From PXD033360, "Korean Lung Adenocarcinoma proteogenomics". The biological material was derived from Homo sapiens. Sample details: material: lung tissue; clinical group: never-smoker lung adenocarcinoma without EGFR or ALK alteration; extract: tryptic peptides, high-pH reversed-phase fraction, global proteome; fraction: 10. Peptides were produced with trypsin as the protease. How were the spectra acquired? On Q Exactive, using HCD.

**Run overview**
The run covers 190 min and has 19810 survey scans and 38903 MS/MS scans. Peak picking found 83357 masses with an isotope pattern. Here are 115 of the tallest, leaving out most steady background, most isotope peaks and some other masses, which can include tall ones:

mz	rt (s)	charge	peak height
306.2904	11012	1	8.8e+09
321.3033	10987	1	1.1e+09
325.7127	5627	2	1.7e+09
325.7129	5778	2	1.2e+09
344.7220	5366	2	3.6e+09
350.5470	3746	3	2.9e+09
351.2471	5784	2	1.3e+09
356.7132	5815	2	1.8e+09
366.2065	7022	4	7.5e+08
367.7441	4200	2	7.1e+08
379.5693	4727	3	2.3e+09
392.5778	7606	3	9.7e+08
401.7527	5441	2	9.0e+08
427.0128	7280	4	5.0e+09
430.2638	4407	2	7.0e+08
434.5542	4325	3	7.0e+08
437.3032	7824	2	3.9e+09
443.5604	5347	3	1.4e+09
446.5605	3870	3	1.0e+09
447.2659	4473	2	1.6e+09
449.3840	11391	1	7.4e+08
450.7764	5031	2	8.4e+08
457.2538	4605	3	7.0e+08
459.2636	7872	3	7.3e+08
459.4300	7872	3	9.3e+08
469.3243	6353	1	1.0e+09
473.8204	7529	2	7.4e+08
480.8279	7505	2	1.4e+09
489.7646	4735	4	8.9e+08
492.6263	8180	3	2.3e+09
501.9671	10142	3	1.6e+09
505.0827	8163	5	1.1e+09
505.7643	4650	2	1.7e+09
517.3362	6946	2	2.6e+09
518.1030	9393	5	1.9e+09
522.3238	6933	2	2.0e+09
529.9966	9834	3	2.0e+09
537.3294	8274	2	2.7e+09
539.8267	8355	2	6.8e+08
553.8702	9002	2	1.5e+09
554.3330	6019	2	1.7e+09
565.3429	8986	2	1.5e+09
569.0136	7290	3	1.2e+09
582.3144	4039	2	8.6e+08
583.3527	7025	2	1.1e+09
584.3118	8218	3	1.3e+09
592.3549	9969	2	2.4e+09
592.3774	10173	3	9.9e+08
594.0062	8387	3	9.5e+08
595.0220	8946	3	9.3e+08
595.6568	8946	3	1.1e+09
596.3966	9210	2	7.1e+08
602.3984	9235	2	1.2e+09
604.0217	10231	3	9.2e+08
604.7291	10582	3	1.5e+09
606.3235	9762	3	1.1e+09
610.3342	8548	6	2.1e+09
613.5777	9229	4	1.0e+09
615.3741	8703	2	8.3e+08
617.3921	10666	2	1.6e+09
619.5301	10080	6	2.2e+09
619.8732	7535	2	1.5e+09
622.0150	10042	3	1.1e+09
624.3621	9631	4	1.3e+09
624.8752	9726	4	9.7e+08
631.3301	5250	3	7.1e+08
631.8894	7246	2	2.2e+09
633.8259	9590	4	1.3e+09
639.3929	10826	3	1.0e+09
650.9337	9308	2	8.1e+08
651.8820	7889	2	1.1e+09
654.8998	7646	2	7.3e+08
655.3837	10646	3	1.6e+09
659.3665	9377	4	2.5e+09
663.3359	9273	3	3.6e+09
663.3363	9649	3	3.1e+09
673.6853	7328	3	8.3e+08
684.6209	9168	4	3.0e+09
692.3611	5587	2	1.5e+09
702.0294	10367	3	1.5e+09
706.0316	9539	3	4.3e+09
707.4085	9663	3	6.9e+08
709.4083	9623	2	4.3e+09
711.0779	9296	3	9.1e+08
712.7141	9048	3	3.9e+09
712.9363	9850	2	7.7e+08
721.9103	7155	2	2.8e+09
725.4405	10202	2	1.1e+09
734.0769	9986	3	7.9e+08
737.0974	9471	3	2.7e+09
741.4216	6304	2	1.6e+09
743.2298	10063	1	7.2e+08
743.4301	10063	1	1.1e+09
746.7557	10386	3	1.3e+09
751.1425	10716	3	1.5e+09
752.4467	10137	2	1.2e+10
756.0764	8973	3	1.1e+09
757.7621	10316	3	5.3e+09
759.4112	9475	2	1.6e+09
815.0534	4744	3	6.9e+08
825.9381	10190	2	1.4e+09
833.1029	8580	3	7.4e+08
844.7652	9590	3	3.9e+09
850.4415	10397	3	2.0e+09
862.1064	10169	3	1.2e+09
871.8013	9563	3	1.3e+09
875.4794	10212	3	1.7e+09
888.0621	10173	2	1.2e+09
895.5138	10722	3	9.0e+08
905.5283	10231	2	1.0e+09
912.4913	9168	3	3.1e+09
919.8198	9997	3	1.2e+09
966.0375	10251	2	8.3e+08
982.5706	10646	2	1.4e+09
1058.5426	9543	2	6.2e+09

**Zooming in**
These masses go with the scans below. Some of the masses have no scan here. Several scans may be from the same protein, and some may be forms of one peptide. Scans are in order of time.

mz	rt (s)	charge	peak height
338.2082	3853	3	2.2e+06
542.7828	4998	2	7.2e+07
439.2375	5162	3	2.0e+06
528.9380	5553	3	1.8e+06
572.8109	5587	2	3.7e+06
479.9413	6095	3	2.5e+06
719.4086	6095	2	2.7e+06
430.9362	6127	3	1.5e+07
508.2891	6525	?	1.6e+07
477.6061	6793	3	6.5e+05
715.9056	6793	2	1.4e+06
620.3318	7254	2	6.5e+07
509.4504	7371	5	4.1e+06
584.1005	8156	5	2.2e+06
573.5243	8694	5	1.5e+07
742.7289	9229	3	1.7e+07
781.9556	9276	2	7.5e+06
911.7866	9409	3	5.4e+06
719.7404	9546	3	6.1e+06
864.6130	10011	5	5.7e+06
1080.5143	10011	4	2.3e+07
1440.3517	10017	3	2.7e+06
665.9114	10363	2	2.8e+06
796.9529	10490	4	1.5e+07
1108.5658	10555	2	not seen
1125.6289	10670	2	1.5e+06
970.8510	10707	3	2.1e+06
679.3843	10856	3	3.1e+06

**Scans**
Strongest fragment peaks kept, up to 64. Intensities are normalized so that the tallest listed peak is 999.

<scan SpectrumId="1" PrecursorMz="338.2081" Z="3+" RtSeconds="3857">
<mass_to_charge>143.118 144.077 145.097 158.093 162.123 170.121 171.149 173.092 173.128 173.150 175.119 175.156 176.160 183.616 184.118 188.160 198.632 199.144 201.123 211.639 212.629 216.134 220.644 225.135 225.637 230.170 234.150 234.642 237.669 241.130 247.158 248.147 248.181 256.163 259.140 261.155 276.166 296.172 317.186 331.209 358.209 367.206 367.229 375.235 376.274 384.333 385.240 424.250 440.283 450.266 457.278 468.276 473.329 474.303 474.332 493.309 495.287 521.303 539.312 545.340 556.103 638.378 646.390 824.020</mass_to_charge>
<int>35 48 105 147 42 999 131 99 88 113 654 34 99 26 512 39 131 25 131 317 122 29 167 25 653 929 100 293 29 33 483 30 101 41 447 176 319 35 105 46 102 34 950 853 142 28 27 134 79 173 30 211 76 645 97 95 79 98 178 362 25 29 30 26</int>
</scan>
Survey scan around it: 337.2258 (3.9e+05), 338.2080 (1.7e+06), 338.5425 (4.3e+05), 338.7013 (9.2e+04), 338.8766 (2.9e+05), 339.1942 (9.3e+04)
Annotated peaks:
- int(TA-CO), 145.097
- y1-NH3, 158.093
- int(VV-CO), 171.149
- int(TA), 173.092
- int(VT-CO), 173.128
- y1, 175.119
- b1²⁺, 184.118
- int(VV), 199.144
- int(VT), 201.123
- y6³⁺, 216.134
- b2-H2O²⁺, 225.637
- cleaved tag, 230.170
- b2²⁺, 234.642
- y2-NH3, 259.140
- b3-H2O²⁺, 261.155
- y2, 276.166
- y3-NH3, 358.209
- b1, 367.229
- y3, 375.235
- a2, 440.283
- b2-H2O, 450.266
- y4-NH3, 457.278
- b2, 468.276
- y4, 474.303
- b3-H2O, 521.303
- b3, 539.312
- y5, 545.340
- b4, 638.378
- y6, 646.390
Sequence: (tmt)-HTAVVTR (high, 99%)

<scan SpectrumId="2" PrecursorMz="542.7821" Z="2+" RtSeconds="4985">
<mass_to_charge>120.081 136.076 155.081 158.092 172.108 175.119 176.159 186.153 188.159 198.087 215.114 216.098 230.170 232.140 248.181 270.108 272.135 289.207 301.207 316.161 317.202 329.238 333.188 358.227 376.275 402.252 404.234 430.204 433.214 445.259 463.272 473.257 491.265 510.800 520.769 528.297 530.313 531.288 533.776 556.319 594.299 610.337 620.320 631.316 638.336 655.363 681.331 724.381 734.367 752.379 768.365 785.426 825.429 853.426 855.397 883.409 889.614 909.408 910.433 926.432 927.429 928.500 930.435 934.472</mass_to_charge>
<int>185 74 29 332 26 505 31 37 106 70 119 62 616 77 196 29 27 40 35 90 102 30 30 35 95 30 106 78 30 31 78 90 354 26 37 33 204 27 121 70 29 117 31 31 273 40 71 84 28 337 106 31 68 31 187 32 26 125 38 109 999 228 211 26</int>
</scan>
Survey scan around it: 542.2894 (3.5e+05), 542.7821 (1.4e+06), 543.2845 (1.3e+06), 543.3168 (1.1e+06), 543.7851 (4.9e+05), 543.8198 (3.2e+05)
Annotated peaks:
- imm F, 120.081
- y1-NH3, 158.092
- y1, 175.119
- int(NT-H2O), 198.087
- y2-NH3, 215.114
- int(NT), 216.098
- cleaved tag, 230.170
- y2, 232.140
- a1, 289.207
- y3-NH3, 316.161
- b1, 317.202
- y3, 333.188
- b2, 404.234
- y4-NH3, 430.204
- a3, 463.272
- b3-H2O, 473.257
- b3, 491.265
- precursor-H2O²⁺, 533.776
- y5, 594.299
- a4, 610.337
- b4-H2O, 620.320
- b4, 638.336
- y6, 681.331
- a5, 724.381
- b5-H2O, 734.367
- b5, 752.379
- y7, 768.365
- a6, 825.429
- b6, 853.426
Sequence: (tmt)-SSSFNTGR (high, 99%)

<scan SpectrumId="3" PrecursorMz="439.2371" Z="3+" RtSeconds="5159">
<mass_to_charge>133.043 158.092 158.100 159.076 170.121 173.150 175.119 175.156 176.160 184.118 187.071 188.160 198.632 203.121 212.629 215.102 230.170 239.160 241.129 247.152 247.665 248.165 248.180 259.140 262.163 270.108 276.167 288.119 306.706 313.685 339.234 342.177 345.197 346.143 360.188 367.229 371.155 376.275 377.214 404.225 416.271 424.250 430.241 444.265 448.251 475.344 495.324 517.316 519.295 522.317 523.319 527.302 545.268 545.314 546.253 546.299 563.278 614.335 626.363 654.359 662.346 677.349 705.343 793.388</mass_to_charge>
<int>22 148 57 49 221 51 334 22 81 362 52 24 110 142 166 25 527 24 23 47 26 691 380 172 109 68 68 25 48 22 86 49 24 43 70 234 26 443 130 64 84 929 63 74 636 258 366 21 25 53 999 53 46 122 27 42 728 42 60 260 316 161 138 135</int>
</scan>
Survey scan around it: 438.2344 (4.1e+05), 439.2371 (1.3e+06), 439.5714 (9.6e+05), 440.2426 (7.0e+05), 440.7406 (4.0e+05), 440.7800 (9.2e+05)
Annotated peaks:
- y1-NH3, 158.092
- int(DA-CO), 159.076
- y1, 175.119
- b1²⁺, 184.118
- int(DA), 187.071
- b2²⁺, 212.629
- int(VD), 215.102
- cleaved tag, 230.170
- y2-NH3, 259.140
- b3²⁺, 262.163
- int(DAT-H2O), 270.108
- y2, 276.167
- int(DAT), 288.119
- a1, 339.234
- int(MVD), 346.143
- y3-NH3, 360.188
- b1, 367.229
- y3, 377.214
- b2, 424.250
- y4-H2O, 430.241
- y4, 448.251
- a3, 495.324
- b3, 523.319
- y5-H2O, 545.268
- y5-NH3, 546.253
- y5, 563.278
- a4, 626.363
- b4, 654.359
- y6, 662.346
- y7, 793.388
Sequence: (tmt)-HGVMVDATTR (high, 99%)

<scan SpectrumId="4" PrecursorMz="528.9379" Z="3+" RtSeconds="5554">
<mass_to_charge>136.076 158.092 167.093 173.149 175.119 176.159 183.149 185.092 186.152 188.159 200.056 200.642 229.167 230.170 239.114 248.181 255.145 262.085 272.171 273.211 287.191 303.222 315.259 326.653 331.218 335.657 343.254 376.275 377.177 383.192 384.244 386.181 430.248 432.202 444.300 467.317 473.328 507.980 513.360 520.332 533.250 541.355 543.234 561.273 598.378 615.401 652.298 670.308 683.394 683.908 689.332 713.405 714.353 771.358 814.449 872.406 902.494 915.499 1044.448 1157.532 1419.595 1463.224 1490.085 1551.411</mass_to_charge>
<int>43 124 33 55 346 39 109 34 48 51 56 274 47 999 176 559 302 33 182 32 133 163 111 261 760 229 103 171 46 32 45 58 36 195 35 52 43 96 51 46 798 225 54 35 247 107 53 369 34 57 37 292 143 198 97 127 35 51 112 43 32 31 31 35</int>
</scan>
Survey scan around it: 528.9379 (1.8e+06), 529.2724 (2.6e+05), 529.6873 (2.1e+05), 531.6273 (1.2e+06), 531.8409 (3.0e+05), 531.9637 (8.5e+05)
Annotated peaks:
- y1-NH3, 158.092
- y1, 175.119
- cleaved tag, 230.170
- int(TH), 239.114
- y2-NH3, 255.145
- int(TC(cam)), 262.085
- y2, 272.171
- a1, 303.222
- y5-H2O²⁺, 326.653
- b1, 331.218
- y5²⁺, 335.657
- y6-H2O²⁺, 377.177
- int(PLGD), 383.192
- y6²⁺, 386.181
- y3, 432.202
- a3, 513.360
- y4, 533.250
- b3, 541.355
- b4, 598.378
- y5-H2O, 652.298
- y5, 670.308
- b5, 713.405
- y6, 771.358
- b6, 814.449
- y7, 872.406
- b7, 915.499
- y9, 1044.448
- y10, 1157.532
Sequence: (tmt)-TPLGDTTHTC(cam)PR (high, 99%)

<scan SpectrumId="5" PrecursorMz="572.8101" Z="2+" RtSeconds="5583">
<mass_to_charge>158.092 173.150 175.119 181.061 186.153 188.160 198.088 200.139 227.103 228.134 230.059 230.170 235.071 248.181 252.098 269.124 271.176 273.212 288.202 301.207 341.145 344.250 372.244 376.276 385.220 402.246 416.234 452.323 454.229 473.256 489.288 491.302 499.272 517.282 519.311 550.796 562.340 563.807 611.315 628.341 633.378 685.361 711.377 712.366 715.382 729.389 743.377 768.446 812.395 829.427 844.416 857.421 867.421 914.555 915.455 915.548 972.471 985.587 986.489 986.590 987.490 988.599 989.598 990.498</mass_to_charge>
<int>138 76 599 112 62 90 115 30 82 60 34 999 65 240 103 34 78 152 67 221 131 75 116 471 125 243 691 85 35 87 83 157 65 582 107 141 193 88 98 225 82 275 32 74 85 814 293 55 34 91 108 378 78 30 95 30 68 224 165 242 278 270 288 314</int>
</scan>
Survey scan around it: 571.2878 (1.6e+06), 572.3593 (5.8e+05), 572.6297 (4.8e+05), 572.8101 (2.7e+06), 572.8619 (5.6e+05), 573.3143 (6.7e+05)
Annotated peaks:
- y1-NH3, 158.092
- y1, 175.119
- int(NL-CO), 200.139
- int(PE), 227.103
- int(NL), 228.134
- cleaved tag, 230.170
- y2-NH3, 271.176
- a1, 273.212
- y2, 288.202
- b1, 301.207
- int(PEN), 341.145
- y3-NH3, 385.220
- y3, 402.246
- b2, 416.234
- int(PENL), 454.229
- a3, 489.288
- b3-H2O, 499.272
- b3, 517.282
- precursor-H2O²⁺, 563.807
- y5-NH3, 611.315
- y5, 628.341
- y6-H2O, 711.377
- y6-NH3, 712.366
- a5, 715.382
- y6, 729.389
- b5, 743.377
- a6, 829.427
- y7, 844.416
- b6, 857.421
Sequence: (tmt)-ADTPENLR (high, 99%)

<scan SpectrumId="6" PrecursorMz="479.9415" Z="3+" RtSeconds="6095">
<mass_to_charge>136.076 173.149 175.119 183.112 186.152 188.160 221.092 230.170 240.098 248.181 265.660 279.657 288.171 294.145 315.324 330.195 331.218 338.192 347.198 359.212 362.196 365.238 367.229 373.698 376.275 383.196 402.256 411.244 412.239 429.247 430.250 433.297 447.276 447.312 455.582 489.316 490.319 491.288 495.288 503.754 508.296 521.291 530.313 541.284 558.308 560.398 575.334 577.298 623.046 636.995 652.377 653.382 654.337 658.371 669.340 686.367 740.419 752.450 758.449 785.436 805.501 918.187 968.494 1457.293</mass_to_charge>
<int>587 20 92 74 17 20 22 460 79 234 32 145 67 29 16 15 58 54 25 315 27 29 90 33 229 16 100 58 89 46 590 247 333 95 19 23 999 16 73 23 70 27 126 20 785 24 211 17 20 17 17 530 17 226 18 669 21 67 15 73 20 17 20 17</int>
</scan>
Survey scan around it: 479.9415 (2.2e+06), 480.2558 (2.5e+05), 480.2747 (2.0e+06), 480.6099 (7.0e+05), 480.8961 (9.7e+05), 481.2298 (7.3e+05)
Annotated peaks:
- imm Y, 136.076
- int(YG), 221.092
- cleaved tag, 230.170
- a1, 331.218
- b1, 359.212
- y1, 376.275
- a2, 402.256
- b2-H2O, 412.239
- b2, 430.250
- y2, 433.297
- y3, 490.319
- a3, 530.313
- b3-NH3, 541.284
- b3, 558.308
- y4, 653.382
- a4, 658.371
- b4-NH3, 669.340
- b4, 686.367
- y5, 752.450
- b5, 785.436
Sequence: (tmt)-EAQQVYGGK(tmt) (high, 99%)

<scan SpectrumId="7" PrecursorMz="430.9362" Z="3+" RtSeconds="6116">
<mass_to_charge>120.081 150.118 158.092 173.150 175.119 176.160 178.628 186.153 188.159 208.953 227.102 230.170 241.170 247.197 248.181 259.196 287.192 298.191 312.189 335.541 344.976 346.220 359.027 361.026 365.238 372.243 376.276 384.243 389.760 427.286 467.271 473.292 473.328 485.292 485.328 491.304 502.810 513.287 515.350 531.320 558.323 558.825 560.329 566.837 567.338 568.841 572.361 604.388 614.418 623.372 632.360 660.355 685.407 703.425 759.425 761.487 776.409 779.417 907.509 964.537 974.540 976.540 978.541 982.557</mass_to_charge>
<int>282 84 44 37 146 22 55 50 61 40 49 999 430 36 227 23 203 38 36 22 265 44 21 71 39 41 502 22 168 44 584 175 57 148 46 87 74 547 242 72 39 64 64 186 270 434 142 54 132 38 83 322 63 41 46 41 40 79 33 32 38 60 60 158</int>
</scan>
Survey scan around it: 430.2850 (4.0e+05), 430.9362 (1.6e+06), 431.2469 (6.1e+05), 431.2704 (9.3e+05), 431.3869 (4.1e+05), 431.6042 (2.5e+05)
Annotated peaks:
- imm F, 120.081
- cleaved tag, 230.170
- a1, 259.196
- b1, 287.192
- y6³⁺, 335.541
- y1, 376.276
- b2, 384.243
- y4²⁺, 389.760
- a3, 485.292
- y6²⁺, 502.810
- b3, 513.287
- y2-NH3, 515.350
- y3-NH3, 614.418
- a4, 632.360
- b4, 660.355
- b5, 759.425
- y4-NH3, 761.487
Sequence: (tmt)-GPEFVRK(tmt) (high, 98%)

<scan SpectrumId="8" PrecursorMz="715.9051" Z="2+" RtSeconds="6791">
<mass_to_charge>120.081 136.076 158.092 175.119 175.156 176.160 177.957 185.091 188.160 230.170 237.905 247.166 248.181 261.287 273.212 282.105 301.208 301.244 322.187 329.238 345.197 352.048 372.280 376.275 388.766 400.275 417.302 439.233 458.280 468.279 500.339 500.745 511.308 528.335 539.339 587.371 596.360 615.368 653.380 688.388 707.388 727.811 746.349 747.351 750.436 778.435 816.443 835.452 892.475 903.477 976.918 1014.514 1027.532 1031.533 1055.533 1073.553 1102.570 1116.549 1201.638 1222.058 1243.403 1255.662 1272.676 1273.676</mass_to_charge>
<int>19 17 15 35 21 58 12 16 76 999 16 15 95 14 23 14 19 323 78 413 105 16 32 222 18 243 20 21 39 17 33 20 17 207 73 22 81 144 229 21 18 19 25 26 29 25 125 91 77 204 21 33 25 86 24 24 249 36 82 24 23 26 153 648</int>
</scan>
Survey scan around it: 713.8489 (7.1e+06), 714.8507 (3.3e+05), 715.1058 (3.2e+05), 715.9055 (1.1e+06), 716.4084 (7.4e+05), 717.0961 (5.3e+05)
Annotated peaks:
- imm Y, 136.076
- cleaved tag, 230.170
- a1, 301.244
- b1, 329.238
- a2, 372.280
- y1, 376.275
- b2, 400.275
- a3, 500.339
- b3-NH3, 511.308
- b3, 528.335
- y2, 539.339
- a4, 587.371
- y3, 596.360
- b4, 615.368
- y4, 653.380
- precursor-NH3²⁺, 707.388
- a5, 750.436
- b5, 778.435
- y5, 816.443
- b6, 835.452
- b7, 892.475
- y6, 903.477
- y7-NH3, 1014.514
- y7, 1031.533
- b8, 1055.533
- y8, 1102.570
Sequence: (tmt)-VAQSYGGYK(tmt) (high, 99%)

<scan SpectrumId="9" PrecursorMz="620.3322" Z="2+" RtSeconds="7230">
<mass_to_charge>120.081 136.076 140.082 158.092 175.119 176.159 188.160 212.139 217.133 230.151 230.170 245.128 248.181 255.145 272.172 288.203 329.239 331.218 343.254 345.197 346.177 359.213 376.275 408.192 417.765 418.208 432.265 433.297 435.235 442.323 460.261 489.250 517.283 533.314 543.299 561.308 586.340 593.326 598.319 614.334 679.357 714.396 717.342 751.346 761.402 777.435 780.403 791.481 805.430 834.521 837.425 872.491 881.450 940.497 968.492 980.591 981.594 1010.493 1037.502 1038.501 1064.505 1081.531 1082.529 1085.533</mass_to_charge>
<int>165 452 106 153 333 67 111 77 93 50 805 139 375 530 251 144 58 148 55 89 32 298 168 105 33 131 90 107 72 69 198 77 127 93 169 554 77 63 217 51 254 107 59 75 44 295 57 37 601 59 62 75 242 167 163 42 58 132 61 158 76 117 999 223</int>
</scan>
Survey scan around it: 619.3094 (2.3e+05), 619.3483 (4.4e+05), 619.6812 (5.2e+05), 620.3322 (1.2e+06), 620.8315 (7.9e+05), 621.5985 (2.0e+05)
Annotated peaks:
- imm F, 120.081
- imm Y, 136.076
- y1-NH3, 158.092
- y1, 175.119
- int(PF-CO), 217.133
- cleaved tag, 230.170
- int(PF), 245.128
- y2-NH3, 255.145
- y2, 272.172
- a1, 331.218
- int(TPF), 346.177
- b1, 359.213
- int(PFY), 408.192
- y3-NH3, 418.208
- a2, 432.265
- y3, 435.235
- b2, 460.261
- a3, 533.314
- b3-H2O, 543.299
- b3, 561.308
- y5, 679.357
- a5, 777.435
- y6, 780.403
- b5, 805.430
- y7, 881.450
- a6, 940.497
- b6, 968.492
Sequence: (tmt)-ETTPFYPR (high, 99%)

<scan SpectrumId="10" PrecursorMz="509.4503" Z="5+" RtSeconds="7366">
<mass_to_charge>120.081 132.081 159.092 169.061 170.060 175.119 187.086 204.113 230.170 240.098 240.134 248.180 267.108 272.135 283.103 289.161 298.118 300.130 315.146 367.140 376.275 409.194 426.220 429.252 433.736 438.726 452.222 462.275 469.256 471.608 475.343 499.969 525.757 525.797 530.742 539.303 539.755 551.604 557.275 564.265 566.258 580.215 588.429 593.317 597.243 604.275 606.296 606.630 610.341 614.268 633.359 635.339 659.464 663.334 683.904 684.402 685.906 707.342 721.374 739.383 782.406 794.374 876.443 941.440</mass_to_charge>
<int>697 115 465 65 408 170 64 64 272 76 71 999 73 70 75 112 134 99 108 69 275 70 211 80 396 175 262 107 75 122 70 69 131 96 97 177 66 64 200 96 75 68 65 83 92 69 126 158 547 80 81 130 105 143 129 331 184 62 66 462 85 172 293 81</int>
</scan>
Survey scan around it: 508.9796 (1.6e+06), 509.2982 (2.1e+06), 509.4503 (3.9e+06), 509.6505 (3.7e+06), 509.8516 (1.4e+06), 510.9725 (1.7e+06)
Annotated peaks:
- imm F, 120.081
- imm W, 159.092
- y1, 175.119
- cleaved tag, 230.170
- y2-NH3, 272.135
- y2, 289.161
- int(QGN), 300.130
- y3-NH3, 409.194
- y3, 426.220
- y7²⁺, 438.726
- y4, 539.303
- y5-NH3, 593.317
- y5, 610.341
- y6-H2O, 721.374
- y6, 739.383
- y7, 876.443
Sequence: (tmt)-WQQGNIFSC(cam)SVMHEALHNR (fairly high, 90%)

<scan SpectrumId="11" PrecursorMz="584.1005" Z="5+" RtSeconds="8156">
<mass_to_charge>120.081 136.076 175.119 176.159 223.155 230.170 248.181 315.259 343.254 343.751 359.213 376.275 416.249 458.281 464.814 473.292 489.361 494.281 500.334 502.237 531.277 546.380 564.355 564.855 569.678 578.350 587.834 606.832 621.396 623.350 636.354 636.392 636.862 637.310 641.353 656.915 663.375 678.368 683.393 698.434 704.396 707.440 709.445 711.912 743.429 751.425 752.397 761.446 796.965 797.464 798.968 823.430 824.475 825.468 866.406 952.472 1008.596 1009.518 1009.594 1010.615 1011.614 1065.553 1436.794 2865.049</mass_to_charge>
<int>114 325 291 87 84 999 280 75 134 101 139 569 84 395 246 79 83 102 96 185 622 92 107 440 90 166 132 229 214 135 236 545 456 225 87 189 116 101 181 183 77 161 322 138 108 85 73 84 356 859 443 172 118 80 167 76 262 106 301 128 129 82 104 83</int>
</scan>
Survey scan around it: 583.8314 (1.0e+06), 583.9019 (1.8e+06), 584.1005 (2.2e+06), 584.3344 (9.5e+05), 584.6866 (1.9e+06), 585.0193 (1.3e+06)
Annotated peaks:
- imm Y, 136.076
- cleaved tag, 230.170
- y1, 376.275
- a2, 494.281
- b6²⁺, 502.237
- y4, 704.396
- b5, 866.406
Sequence: (tmt)-YEDTQHILC(cam)HLNITM(ox)PPC(cam)AK(tmt) selected as M+1 (low, 50%); or (tmt)-WTHEQGSVMMFEHLINSNGIK(tmt) (very low, 5%); or (tmt)-YEDTQHILC(cam)HLNITMP(ox)PC(cam)AK(tmt) selected as M+1 (very low, 5%)

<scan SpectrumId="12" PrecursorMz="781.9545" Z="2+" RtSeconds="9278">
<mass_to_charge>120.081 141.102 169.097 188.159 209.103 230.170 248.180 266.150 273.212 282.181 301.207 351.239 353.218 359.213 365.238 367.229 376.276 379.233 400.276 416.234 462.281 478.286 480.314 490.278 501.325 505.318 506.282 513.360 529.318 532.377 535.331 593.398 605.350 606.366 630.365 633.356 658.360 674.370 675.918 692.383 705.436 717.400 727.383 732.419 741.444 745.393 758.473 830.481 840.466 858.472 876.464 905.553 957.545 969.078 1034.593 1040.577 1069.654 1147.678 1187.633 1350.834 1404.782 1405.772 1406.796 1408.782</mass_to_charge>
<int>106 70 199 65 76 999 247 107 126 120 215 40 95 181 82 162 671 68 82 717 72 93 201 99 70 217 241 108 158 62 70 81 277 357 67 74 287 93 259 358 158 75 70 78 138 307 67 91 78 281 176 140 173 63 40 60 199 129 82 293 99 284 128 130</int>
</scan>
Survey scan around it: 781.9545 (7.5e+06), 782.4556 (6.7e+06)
Annotated peaks:
- cleaved tag, 230.170
- a1, 273.212
- b1, 301.207
- y1, 376.276
- b2, 416.234
- a3, 501.325
- y2, 505.318
- b3, 529.318
- y3, 606.366
- a4, 630.365
- b4, 658.360
- y4, 705.436
- a5, 717.400
- b5-H2O, 727.383
- b5, 745.393
- a6, 830.481
- b6-H2O, 840.466
- b6, 858.472
- y6, 905.553
- b7, 957.545
- y7, 1034.593
- b8-H2O, 1040.577
- y8, 1147.678
- b9, 1187.633
Sequence: (tmt)-ADIESLVTEK(tmt) (high, 99%)

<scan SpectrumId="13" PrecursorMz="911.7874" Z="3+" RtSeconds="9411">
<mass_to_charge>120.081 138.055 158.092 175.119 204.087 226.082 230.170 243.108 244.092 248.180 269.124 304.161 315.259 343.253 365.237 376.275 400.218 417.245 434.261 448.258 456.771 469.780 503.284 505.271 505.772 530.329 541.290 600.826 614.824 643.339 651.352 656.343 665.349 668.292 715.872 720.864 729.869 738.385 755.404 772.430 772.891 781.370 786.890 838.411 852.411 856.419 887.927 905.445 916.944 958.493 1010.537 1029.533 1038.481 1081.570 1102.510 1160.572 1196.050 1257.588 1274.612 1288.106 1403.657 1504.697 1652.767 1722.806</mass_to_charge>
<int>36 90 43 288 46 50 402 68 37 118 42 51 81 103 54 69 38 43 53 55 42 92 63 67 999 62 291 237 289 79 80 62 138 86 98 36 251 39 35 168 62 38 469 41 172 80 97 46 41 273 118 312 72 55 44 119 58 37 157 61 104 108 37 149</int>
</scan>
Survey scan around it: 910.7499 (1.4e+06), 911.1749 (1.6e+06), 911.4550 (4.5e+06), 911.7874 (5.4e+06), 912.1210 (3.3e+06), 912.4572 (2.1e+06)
Annotated peaks: none
Sequence: unassigned

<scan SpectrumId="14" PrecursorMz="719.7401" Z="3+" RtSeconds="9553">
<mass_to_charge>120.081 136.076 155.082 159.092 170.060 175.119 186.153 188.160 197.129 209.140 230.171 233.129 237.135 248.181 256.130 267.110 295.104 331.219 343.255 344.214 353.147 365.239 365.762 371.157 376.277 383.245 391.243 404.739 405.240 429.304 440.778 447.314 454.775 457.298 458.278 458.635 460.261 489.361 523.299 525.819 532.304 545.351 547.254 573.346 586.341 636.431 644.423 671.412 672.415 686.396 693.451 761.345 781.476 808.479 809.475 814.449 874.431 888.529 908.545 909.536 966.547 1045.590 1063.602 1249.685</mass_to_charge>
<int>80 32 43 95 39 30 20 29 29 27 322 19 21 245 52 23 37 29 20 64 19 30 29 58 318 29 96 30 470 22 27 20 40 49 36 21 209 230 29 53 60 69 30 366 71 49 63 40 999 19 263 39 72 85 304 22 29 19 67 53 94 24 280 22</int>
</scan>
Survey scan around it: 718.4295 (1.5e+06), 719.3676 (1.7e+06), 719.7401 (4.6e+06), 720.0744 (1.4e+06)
Annotated peaks:
- imm F, 120.081
- int(PG), 155.082
- imm W, 159.092
- int(VH-CO), 209.140
- cleaved tag, 230.171
- int(VH), 237.135
- int(PGT), 256.130
- b1, 331.219
- int(PGTD), 371.157
- y1, 376.277
- y5²⁺, 404.739
- b5²⁺, 405.240
- b6²⁺, 454.775
- b2, 460.261
- y2, 489.361
- y8-H2O²⁺, 523.299
- y8²⁺, 532.304
- a3, 545.351
- b3, 573.346
- y3, 636.431
- a4, 644.423
- b4, 672.415
- y4, 693.451
- a5, 781.476
- y5, 808.479
- b5, 809.475
- b6, 908.545
- y7, 966.547
- y8-H2O, 1045.590
- y8, 1063.602
- y9, 1249.685
Sequence: (tmt)-TEIVHVWPGTDGFLK(tmt) (high, 99%)

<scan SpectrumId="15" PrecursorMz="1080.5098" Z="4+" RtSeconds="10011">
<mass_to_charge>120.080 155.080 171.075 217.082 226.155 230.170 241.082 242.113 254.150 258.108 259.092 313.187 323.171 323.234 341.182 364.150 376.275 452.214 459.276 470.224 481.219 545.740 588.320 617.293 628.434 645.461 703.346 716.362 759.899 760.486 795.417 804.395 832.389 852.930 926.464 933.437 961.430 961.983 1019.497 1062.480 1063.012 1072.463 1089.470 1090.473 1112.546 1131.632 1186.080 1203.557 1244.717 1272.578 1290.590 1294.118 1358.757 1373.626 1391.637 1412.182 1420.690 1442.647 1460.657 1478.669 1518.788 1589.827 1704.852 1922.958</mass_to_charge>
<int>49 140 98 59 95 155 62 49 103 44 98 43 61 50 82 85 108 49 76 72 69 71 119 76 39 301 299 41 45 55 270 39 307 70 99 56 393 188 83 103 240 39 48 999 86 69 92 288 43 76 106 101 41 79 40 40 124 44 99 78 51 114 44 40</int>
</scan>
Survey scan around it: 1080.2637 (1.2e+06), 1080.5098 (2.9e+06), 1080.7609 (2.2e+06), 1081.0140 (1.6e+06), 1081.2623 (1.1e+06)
Annotated peaks:
- imm F, 120.080
- int(PG), 155.080
- int(SE), 217.082
- cleaved tag, 230.170
- int(EE-H2O), 241.082
- int(SPG), 242.113
- int(PGV), 254.150
- int(QE), 258.108
- int(EE), 259.092
- y3²⁺, 323.234
- int(SPGV), 341.182
- int(SEF), 364.150
- y1, 376.275
- b2, 459.276
- int(PGVSE), 470.224
- b3, 588.320
- int(PGVSEF), 617.293
- y3-NH3, 628.434
- y3, 645.461
- b4, 703.346
- y10²⁺, 759.899
- y4, 760.486
- y11²⁺, 795.417
- a5, 804.395
- b5, 832.389
- y12²⁺, 852.930
- y13²⁺, 926.464
- a6, 933.437
- b6, 961.430
- y14²⁺, 961.983
- y15²⁺, 1019.497
- a7, 1062.480
- y16²⁺, 1063.012
- b7-H2O, 1072.463
- b7, 1090.473
- y17²⁺, 1112.546
- y7, 1131.632
- y18²⁺, 1186.080
- b8, 1203.557
- y8, 1244.717
- b9-H2O, 1272.578
- b9, 1290.590
- y20²⁺, 1294.118
- y9, 1358.757
- b10-H2O, 1373.626
- b10, 1391.637
- y23-NH3²⁺, 1412.182
- y23²⁺, 1420.690
- b11-H2O, 1460.657
- b11, 1478.669
- y10, 1518.788
- y11, 1589.827
- y12, 1704.852
- y14, 1922.958
Sequence: (tmt)-TQEDEEEISTSPGVSEFVSDAFDAC(cam)NLNQEDLRK(tmt) selected as M+1 (high, 99%)

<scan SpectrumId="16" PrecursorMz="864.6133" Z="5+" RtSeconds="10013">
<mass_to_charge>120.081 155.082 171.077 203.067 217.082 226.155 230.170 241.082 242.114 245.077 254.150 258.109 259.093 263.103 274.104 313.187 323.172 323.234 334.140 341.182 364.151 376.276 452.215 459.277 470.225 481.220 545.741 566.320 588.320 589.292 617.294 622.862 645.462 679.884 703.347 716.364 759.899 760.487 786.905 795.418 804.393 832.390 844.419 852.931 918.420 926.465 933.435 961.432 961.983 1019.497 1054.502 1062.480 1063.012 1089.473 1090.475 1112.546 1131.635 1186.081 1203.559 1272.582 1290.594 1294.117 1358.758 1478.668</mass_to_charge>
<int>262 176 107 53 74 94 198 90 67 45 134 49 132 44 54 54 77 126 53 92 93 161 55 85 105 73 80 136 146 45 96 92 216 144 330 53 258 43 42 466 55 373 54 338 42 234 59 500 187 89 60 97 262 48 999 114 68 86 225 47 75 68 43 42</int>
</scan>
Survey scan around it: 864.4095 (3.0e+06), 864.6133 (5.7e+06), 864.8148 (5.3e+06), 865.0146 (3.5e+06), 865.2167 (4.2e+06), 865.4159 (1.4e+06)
Annotated peaks:
- imm F, 120.081
- int(PG), 155.082
- int(SD), 203.067
- int(SE), 217.082
- cleaved tag, 230.170
- int(EE-H2O), 241.082
- int(SPG), 242.114
- int(ED), 245.077
- int(PGV), 254.150
- int(QE), 258.109
- int(EE), 259.093
- int(FD), 263.103
- int(SDA), 274.104
- y3²⁺, 323.234
- int(DAF), 334.140
- int(SPGV), 341.182
- int(SEF), 364.151
- y1, 376.276
- b2, 459.277
- int(PGVSE), 470.225
- y7²⁺, 566.320
- b3, 588.320
- int(PGVSEF), 617.294
- y8²⁺, 622.862
- y3, 645.462
- y9²⁺, 679.884
- b4, 703.347
- y10²⁺, 759.899
- y4, 760.487
- y11-NH3²⁺, 786.905
- y11²⁺, 795.418
- a5, 804.393
- b5, 832.390
- y12-NH3²⁺, 844.419
- y12²⁺, 852.931
- y13²⁺, 926.465
- a6, 933.435
- b6, 961.432
- y14²⁺, 961.983
- y15²⁺, 1019.497
- y16-NH3²⁺, 1054.502
- a7, 1062.480
- y16²⁺, 1063.012
- b7, 1090.475
- y17²⁺, 1112.546
- y7, 1131.635
- y18²⁺, 1186.081
- b8, 1203.559
- b9-H2O, 1272.582
- b9, 1290.594
- y20²⁺, 1294.117
- y9, 1358.758
- b11, 1478.668
Sequence: (tmt)-TQEDEEEISTSPGVSEFVSDAFDAC(cam)NLNQEDLRK(tmt) selected as M+1 (high, 99%)

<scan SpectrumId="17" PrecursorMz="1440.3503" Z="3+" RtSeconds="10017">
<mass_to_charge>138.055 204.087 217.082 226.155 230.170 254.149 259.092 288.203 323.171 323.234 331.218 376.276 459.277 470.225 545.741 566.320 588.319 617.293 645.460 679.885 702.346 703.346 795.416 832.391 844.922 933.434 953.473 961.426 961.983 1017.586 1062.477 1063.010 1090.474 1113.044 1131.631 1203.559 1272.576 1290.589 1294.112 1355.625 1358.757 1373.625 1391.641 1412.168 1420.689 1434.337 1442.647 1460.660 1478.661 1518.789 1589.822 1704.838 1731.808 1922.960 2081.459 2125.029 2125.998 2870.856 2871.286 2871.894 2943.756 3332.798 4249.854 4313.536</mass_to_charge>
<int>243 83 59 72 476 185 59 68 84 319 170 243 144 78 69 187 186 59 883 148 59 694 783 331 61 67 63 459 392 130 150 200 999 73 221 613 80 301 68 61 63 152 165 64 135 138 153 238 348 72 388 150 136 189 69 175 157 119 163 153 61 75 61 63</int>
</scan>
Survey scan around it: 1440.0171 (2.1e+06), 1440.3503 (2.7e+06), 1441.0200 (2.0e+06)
Annotated peaks:
- int(SE), 217.082
- cleaved tag, 230.170
- int(PGV), 254.149
- int(EE), 259.092
- y3²⁺, 323.234
- b1, 331.218
- y1, 376.276
- b2, 459.277
- int(PGVSE), 470.225
- y7²⁺, 566.320
- b3, 588.319
- int(PGVSEF), 617.293
- y3, 645.460
- y9²⁺, 679.885
- b4, 703.346
- y11²⁺, 795.416
- b5, 832.391
- a6, 933.434
- y14-NH3²⁺, 953.473
- b6, 961.426
- y14²⁺, 961.983
- y6, 1017.586
- a7, 1062.477
- y16²⁺, 1063.010
- b7, 1090.474
- y7, 1131.631
- b8, 1203.559
- b9-H2O, 1272.576
- b9, 1290.589
- y20²⁺, 1294.112
- y9, 1358.757
- b10-H2O, 1373.625
- b10, 1391.641
- y23-NH3²⁺, 1412.168
- y23²⁺, 1420.689
- precursor-NH3³⁺, 1434.337
- b11-H2O, 1460.660
- b11, 1478.661
- y10, 1518.789
- y11, 1589.822
- y12, 1704.838
- b14, 1731.808
- y14, 1922.960
- y16, 2125.029
Sequence: (tmt)-TQEDEEEISTSPGVSEFVSDAFDAC(cam)NLNQEDLRK(tmt) selected as M+1 (high, 99%)

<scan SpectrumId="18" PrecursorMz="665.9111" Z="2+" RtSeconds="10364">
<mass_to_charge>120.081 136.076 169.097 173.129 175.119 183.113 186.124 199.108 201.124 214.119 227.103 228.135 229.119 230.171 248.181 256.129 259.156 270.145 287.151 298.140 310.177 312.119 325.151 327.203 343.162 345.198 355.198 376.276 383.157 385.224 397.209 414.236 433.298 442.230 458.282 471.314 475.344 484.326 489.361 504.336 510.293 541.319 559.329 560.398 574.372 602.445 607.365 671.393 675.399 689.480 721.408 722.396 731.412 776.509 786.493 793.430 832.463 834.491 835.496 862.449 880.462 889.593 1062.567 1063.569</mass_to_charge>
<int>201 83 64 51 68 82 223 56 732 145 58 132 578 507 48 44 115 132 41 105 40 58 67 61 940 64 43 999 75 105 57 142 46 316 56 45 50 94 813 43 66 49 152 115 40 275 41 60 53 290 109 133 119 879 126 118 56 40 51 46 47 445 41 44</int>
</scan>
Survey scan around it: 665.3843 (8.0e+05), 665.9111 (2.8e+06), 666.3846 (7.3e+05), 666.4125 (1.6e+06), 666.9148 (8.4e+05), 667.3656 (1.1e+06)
Annotated peaks:
- int(NV-CO), 186.124
- a2, 201.124
- int(NV), 214.119
- int(LN), 228.135
- b2, 229.119
- cleaved tag, 230.171
- b3-H2O, 325.151
- int(LNV), 327.203
- b3, 343.162
- y1, 376.276
- a4, 414.236
- b4, 442.230
- y2, 489.361
- y3, 602.445
- y4, 689.480
- y5, 776.509
- y6, 889.593
Sequence: DLNVISSLLK(tmt) (high, 99%)

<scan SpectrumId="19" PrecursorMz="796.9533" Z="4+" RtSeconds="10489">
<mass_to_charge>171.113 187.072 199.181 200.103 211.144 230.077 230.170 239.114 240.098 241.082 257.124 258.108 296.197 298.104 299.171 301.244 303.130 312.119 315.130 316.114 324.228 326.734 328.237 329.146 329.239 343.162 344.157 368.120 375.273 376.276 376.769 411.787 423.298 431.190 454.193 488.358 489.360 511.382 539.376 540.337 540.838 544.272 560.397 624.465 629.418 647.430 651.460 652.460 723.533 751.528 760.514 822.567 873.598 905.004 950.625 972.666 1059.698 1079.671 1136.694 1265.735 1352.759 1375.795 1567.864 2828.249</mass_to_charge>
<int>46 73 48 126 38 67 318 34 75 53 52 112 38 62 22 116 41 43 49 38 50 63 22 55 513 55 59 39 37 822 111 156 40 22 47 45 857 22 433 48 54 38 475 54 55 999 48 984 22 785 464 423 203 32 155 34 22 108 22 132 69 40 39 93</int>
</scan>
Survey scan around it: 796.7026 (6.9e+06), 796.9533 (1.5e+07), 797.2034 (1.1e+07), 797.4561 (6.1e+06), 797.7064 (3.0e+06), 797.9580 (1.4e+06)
Annotated peaks:
- int(VA), 171.113
- int(EG), 187.072
- int(AQ), 200.103
- int(PI), 211.144
- int(ND), 230.077
- cleaved tag, 230.170
- int(QE-H2O), 240.098
- int(QQ), 257.124
- int(QE), 258.108
- int(EGE-H2O), 298.104
- int(VAQ), 299.171
- a1, 301.244
- int(SSQ), 303.130
- int(QEG), 315.130
- int(EGE), 316.114
- int(PIL), 324.228
- int(AQE), 329.146
- b1, 329.239
- int(LND), 343.162
- int(SQQ), 344.157
- y1, 376.276
- int(PILV), 423.298
- int(SSQQ), 431.190
- y2, 489.360
- a3, 511.382
- b3, 539.376
- y3, 560.397
- a4, 624.465
- y4-H2O, 629.418
- y4, 647.430
- b4, 652.460
- a5, 723.533
- b5, 751.528
- y5, 760.514
- b6, 822.567
- y6, 873.598
- b7, 950.625
- y7, 972.666
- y8, 1059.698
- b8, 1079.671
- b9, 1136.694
- b10, 1265.735
- b11, 1352.759
- y11, 1375.795
- b13, 1567.864
Sequence: (tmt)-VPILVAQEGESSQQLNDSSVIISALK(tmt) selected as M+1 (high, 99%)

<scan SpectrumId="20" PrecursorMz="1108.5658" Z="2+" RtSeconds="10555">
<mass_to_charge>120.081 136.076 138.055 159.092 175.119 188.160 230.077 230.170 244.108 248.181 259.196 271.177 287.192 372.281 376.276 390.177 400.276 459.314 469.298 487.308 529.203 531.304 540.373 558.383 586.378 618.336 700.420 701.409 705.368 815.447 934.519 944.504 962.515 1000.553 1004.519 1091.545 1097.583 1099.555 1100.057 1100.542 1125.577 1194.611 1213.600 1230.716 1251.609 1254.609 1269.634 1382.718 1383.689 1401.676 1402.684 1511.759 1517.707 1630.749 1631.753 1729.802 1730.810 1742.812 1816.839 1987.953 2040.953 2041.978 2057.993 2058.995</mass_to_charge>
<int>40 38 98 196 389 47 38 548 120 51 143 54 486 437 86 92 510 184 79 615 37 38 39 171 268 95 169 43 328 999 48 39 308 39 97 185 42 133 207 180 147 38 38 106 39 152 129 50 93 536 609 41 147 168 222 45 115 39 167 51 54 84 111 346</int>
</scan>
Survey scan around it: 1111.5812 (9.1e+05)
Annotated peaks:
- imm F, 120.081
- imm Y, 136.076
- imm W, 159.092
- y1, 175.119
- int(ND), 230.077
- cleaved tag, 230.170
- int(GW), 244.108
- a1, 259.196
- y2-NH3, 271.177
- b1, 287.192
- a2, 372.281
- b2, 400.276
- a3, 459.314
- b3-H2O, 469.298
- b3, 487.308
- y4, 531.304
- a4, 558.383
- b4, 586.378
- y5, 618.336
- b5, 700.420
- y6, 705.368
- b6, 815.447
- a7, 934.519
- b7-H2O, 944.504
- b7, 962.515
- y9, 1004.519
- y10, 1091.545
- a8, 1097.583
- precursor-H2O²⁺, 1099.555
- precursor-NH3²⁺, 1100.057
- b8, 1125.577
- b10-H2O, 1251.609
- y11, 1254.609
- b10, 1269.634
- b11, 1382.718
- y12, 1401.676
- y12 13C, 1402.684
- b12, 1511.759
- y14, 1630.749
- y14 13C, 1631.753
- y16, 1816.839
Sequence: (tmt)-GLSVNDFYSGLESSGWLR (high, 99%)

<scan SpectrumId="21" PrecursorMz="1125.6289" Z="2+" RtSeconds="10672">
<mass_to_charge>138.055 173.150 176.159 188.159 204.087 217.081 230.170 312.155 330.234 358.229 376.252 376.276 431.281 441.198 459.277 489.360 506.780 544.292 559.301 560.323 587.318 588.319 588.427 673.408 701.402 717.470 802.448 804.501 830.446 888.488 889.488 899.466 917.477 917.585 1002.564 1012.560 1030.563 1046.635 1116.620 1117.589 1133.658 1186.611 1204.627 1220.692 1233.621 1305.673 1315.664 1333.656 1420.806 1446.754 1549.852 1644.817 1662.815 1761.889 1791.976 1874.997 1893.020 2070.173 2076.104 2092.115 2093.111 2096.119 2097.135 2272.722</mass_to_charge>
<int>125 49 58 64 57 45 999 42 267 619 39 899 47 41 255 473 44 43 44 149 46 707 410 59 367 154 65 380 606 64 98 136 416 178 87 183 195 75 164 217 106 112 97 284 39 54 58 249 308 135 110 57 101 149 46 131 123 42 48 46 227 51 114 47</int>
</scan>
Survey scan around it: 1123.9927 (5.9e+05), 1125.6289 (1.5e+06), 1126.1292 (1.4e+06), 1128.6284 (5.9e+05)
Annotated peaks:
- int(ES), 217.081
- cleaved tag, 230.170
- a1, 330.234
- b1, 358.229
- y1, 376.276
- a2, 431.281
- b2, 459.277
- y2, 489.360
- a3, 560.323
- b3, 588.319
- y3, 588.427
- a4, 673.408
- b4, 701.402
- y4, 717.470
- a5, 802.448
- y5, 804.501
- b5, 830.446
- a6, 889.488
- b6-H2O, 899.466
- b6, 917.477
- y6, 917.585
- a7, 1002.564
- b7-H2O, 1012.560
- b7, 1030.563
- y7, 1046.635
- precursor-H2O²⁺, 1116.620
- b8, 1117.589
- y8, 1133.658
- b9-H2O, 1186.611
- b9, 1204.627
- y9, 1220.692
- a10, 1305.673
- b10-H2O, 1315.664
- b10, 1333.656
- y11, 1420.806
- b11, 1446.754
- y12, 1549.852
- b13-H2O, 1644.817
- b13, 1662.815
- b14, 1761.889
- y14, 1791.976
- b15, 1874.997
- y15, 1893.020
Sequence: (tmt)-QTELESLSSELSEVLK(tmt) (high, 99%)

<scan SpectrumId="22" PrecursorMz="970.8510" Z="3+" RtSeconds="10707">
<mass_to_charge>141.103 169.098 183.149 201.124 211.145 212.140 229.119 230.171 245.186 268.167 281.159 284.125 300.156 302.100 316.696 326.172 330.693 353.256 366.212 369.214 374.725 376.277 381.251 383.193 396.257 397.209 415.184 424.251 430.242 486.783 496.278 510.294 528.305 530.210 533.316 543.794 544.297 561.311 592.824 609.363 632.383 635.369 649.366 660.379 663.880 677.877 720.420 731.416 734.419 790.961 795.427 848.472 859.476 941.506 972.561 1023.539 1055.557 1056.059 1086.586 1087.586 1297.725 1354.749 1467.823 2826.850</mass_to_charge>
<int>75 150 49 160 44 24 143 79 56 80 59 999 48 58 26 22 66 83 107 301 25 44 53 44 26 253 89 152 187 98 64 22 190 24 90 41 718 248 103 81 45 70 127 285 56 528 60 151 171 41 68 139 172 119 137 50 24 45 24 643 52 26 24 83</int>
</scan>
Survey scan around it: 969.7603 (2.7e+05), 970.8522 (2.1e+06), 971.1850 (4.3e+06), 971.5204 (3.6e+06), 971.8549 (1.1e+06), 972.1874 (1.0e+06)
Annotated peaks:
- int(PA-CO), 141.103
- int(PA), 169.098
- int(PL-CO), 183.149
- int(LD-CO), 201.124
- int(PL), 211.145
- int(LD), 229.119
- cleaved tag, 230.171
- y2, 245.186
- int(PLG), 268.167
- b3²⁺, 281.159
- int(PAD), 284.125
- int(LDA), 300.156
- int(DAD), 302.100
- int(LDP), 326.172
- b4²⁺, 330.693
- b5²⁺, 366.212
- int(PLGI), 381.251
- int(DPLG), 383.193
- a2, 396.257
- int(PADI), 397.209
- int(LDAD), 415.184
- b2, 424.251
- b6²⁺, 430.242
- b7²⁺, 486.783
- y5-H2O, 510.294
- y5, 528.305
- a3, 533.316
- b8²⁺, 544.297
- b3, 561.311
- b9²⁺, 592.824
- y6-H2O, 609.363
- a4, 632.383
- b10²⁺, 649.366
- b4, 660.379
- b11²⁺, 677.877
- b5, 731.416
- b12²⁺, 734.419
- b13²⁺, 790.961
- b14²⁺, 848.472
- b6, 859.476
- b16²⁺, 941.506
- b7, 972.561
- b18²⁺, 1055.557
- b18²⁺ 13C, 1056.059
- b8, 1087.586
- b10, 1297.725
- b11, 1354.749
- b12, 1467.823
Sequence: (tmt)-GHHVAQLDPLGILDADLDSSVPADII (high, 99%)

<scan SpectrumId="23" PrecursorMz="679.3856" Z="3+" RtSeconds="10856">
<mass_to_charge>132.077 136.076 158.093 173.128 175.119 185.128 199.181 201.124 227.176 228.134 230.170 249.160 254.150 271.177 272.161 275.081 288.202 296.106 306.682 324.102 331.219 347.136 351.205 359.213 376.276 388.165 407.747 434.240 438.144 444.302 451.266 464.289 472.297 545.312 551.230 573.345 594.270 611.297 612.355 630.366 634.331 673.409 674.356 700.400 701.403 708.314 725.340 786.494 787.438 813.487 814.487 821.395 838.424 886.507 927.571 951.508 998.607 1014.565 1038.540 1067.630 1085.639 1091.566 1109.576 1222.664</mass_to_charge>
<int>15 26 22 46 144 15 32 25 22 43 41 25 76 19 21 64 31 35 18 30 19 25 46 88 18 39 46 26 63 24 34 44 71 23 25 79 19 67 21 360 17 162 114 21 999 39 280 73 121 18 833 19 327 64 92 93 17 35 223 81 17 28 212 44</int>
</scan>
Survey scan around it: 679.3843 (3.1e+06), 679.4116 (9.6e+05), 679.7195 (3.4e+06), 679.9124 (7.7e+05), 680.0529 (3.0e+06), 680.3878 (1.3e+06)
Annotated peaks:
- imm Y, 136.076
- y1-NH3, 158.093
- int(SL-CO), 173.128
- y1, 175.119
- int(AL), 185.128
- int(LI-CO), 199.181
- int(SL), 201.124
- int(LI), 227.176
- int(IN), 228.134
- cleaved tag, 230.170
- int(LTG-H2O), 254.150
- y2-NH3, 271.177
- int(LTG), 272.161
- int(NC(cam)), 275.081
- y2, 288.202
- int(C(cam)Y-CO), 296.106
- int(C(cam)Y), 324.102
- a1, 331.219
- b1, 359.213
- int(INC(cam)), 388.165
- y3-NH3, 434.240
- int(NC(cam)Y), 438.144
- a2, 444.302
- y3, 451.266
- b2, 472.297
- int(INC(cam)Y), 551.230
- b3, 573.345
- y4-NH3, 594.270
- y4, 611.297
- b4-H2O, 612.355
- b4, 630.366
- a5, 673.409
- b5, 701.403
- y5-NH3, 708.314
- y5, 725.340
- a6, 786.494
- b6, 814.487
- y6-NH3, 821.395
- y6, 838.424
- b7, 927.571
- y7, 951.508
- b8, 998.607
- y8, 1038.540
- b9-H2O, 1067.630
- b9, 1085.639
- y9-H2O, 1091.566
- y9, 1109.576
- y10, 1222.664
Sequence: (tmt)-ELTGALIASLINC(cam)YIR (high, 99%)

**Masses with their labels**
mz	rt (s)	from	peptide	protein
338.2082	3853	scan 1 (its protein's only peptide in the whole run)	(tmt)-HTAVVTR	RCCD1 (rests on one peptide)
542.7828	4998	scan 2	(tmt)-SSSFNTGR	GMDS
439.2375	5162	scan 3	(tmt)-HGVMVDATTR	ANK1
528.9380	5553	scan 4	(tmt)-TPLGDTTHTC(cam)PR	IGHG3
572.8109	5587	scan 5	(tmt)-ADTPENLR	LASP1 (or a close relative)
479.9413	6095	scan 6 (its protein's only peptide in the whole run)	(tmt)-EAQQVYGGK(tmt)	PTGES2 (rests on one peptide)
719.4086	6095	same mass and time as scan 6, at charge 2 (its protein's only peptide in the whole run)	(tmt)-EAQQVYGGK(tmt)	PTGES2 (rests on one peptide)
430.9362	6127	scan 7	(tmt)-GPEFVRK(tmt)	SRRT
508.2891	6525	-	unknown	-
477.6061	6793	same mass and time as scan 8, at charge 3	(tmt)-VAQSYGGYK(tmt)	LASP1
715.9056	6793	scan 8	(tmt)-VAQSYGGYK(tmt)	LASP1
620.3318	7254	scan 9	(tmt)-ETTPFYPR	GMDS
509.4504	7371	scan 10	(tmt)-WQQGNIFSC(cam)SVMHEALHNR	IGHG3
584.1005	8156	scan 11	(tmt)-YEDTQHILC(cam)HLNITM(ox)PPC(cam)AK(tmt) selected as M+1 (only a guess)	ANK1, if the peptide is right
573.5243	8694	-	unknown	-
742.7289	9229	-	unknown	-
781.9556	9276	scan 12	(tmt)-ADIESLVTEK(tmt)	GOLGA4
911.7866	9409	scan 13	unknown	-
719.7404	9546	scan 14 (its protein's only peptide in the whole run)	(tmt)-TEIVHVWPGTDGFLK(tmt)	ZFYVE1 (rests on one peptide)
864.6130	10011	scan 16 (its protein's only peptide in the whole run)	(tmt)-TQEDEEEISTSPGVSEFVSDAFDAC(cam)NLNQEDLRK(tmt) selected as M+1	SYAP1 (rests on one peptide)
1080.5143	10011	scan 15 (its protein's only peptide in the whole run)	(tmt)-TQEDEEEISTSPGVSEFVSDAFDAC(cam)NLNQEDLRK(tmt) selected as M+1	SYAP1 (rests on one peptide)
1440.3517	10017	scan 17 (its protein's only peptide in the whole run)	(tmt)-TQEDEEEISTSPGVSEFVSDAFDAC(cam)NLNQEDLRK(tmt) selected as M+1	SYAP1 (rests on one peptide)
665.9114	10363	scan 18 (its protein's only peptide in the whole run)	DLNVISSLLK(tmt)	ARHGAP21 (or a close relative) (rests on one peptide)
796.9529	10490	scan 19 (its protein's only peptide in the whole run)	(tmt)-VPILVAQEGESSQQLNDSSVIISALK(tmt) selected as M+1	PTGES2 (rests on one peptide)
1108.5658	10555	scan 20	(tmt)-GLSVNDFYSGLESSGWLR	MTMR6
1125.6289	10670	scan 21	(tmt)-QTELESLSSELSEVLK(tmt)	GOLGA4
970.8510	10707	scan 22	(tmt)-GHHVAQLDPLGILDADLDSSVPADII	OGDH
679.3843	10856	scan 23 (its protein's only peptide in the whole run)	(tmt)-ELTGALIASLINC(cam)YIR	NUP155 (rests on one peptide)

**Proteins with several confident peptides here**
- Scans 2 and 9: 2 peptides of GDP-mannose 4,6 dehydratase (GMDS, O60547). These scans cover residues 57-64 and 169-176 of its 372 residues.
- Scans 4 and 10: 2 peptides of Immunoglobulin heavy constant gamma 3 (IGHG3, P01860). These scans cover residues 102-113 and 347-365 of its 446 residues.
- Scans 5 and 8: 2 peptides of LIM and SH3 domain protein 1 (LASP1, Q14847). These scans cover residues 66-73 and 179-187 of its 261 residues. 1 of the peptides could also come from a close relative.
- Scans 6 and 19: 2 peptides of Prostaglandin E synthase 2 (PTGES2, Q9H7Z7). These scans cover residues 148-173 and 217-225 of its 377 residues.
- Scans 12 and 21: 2 peptides of Golgin subfamily A member 4 (GOLGA4, Q13439). These scans cover residues 683-698 and 1311-1320 of its 2230 residues.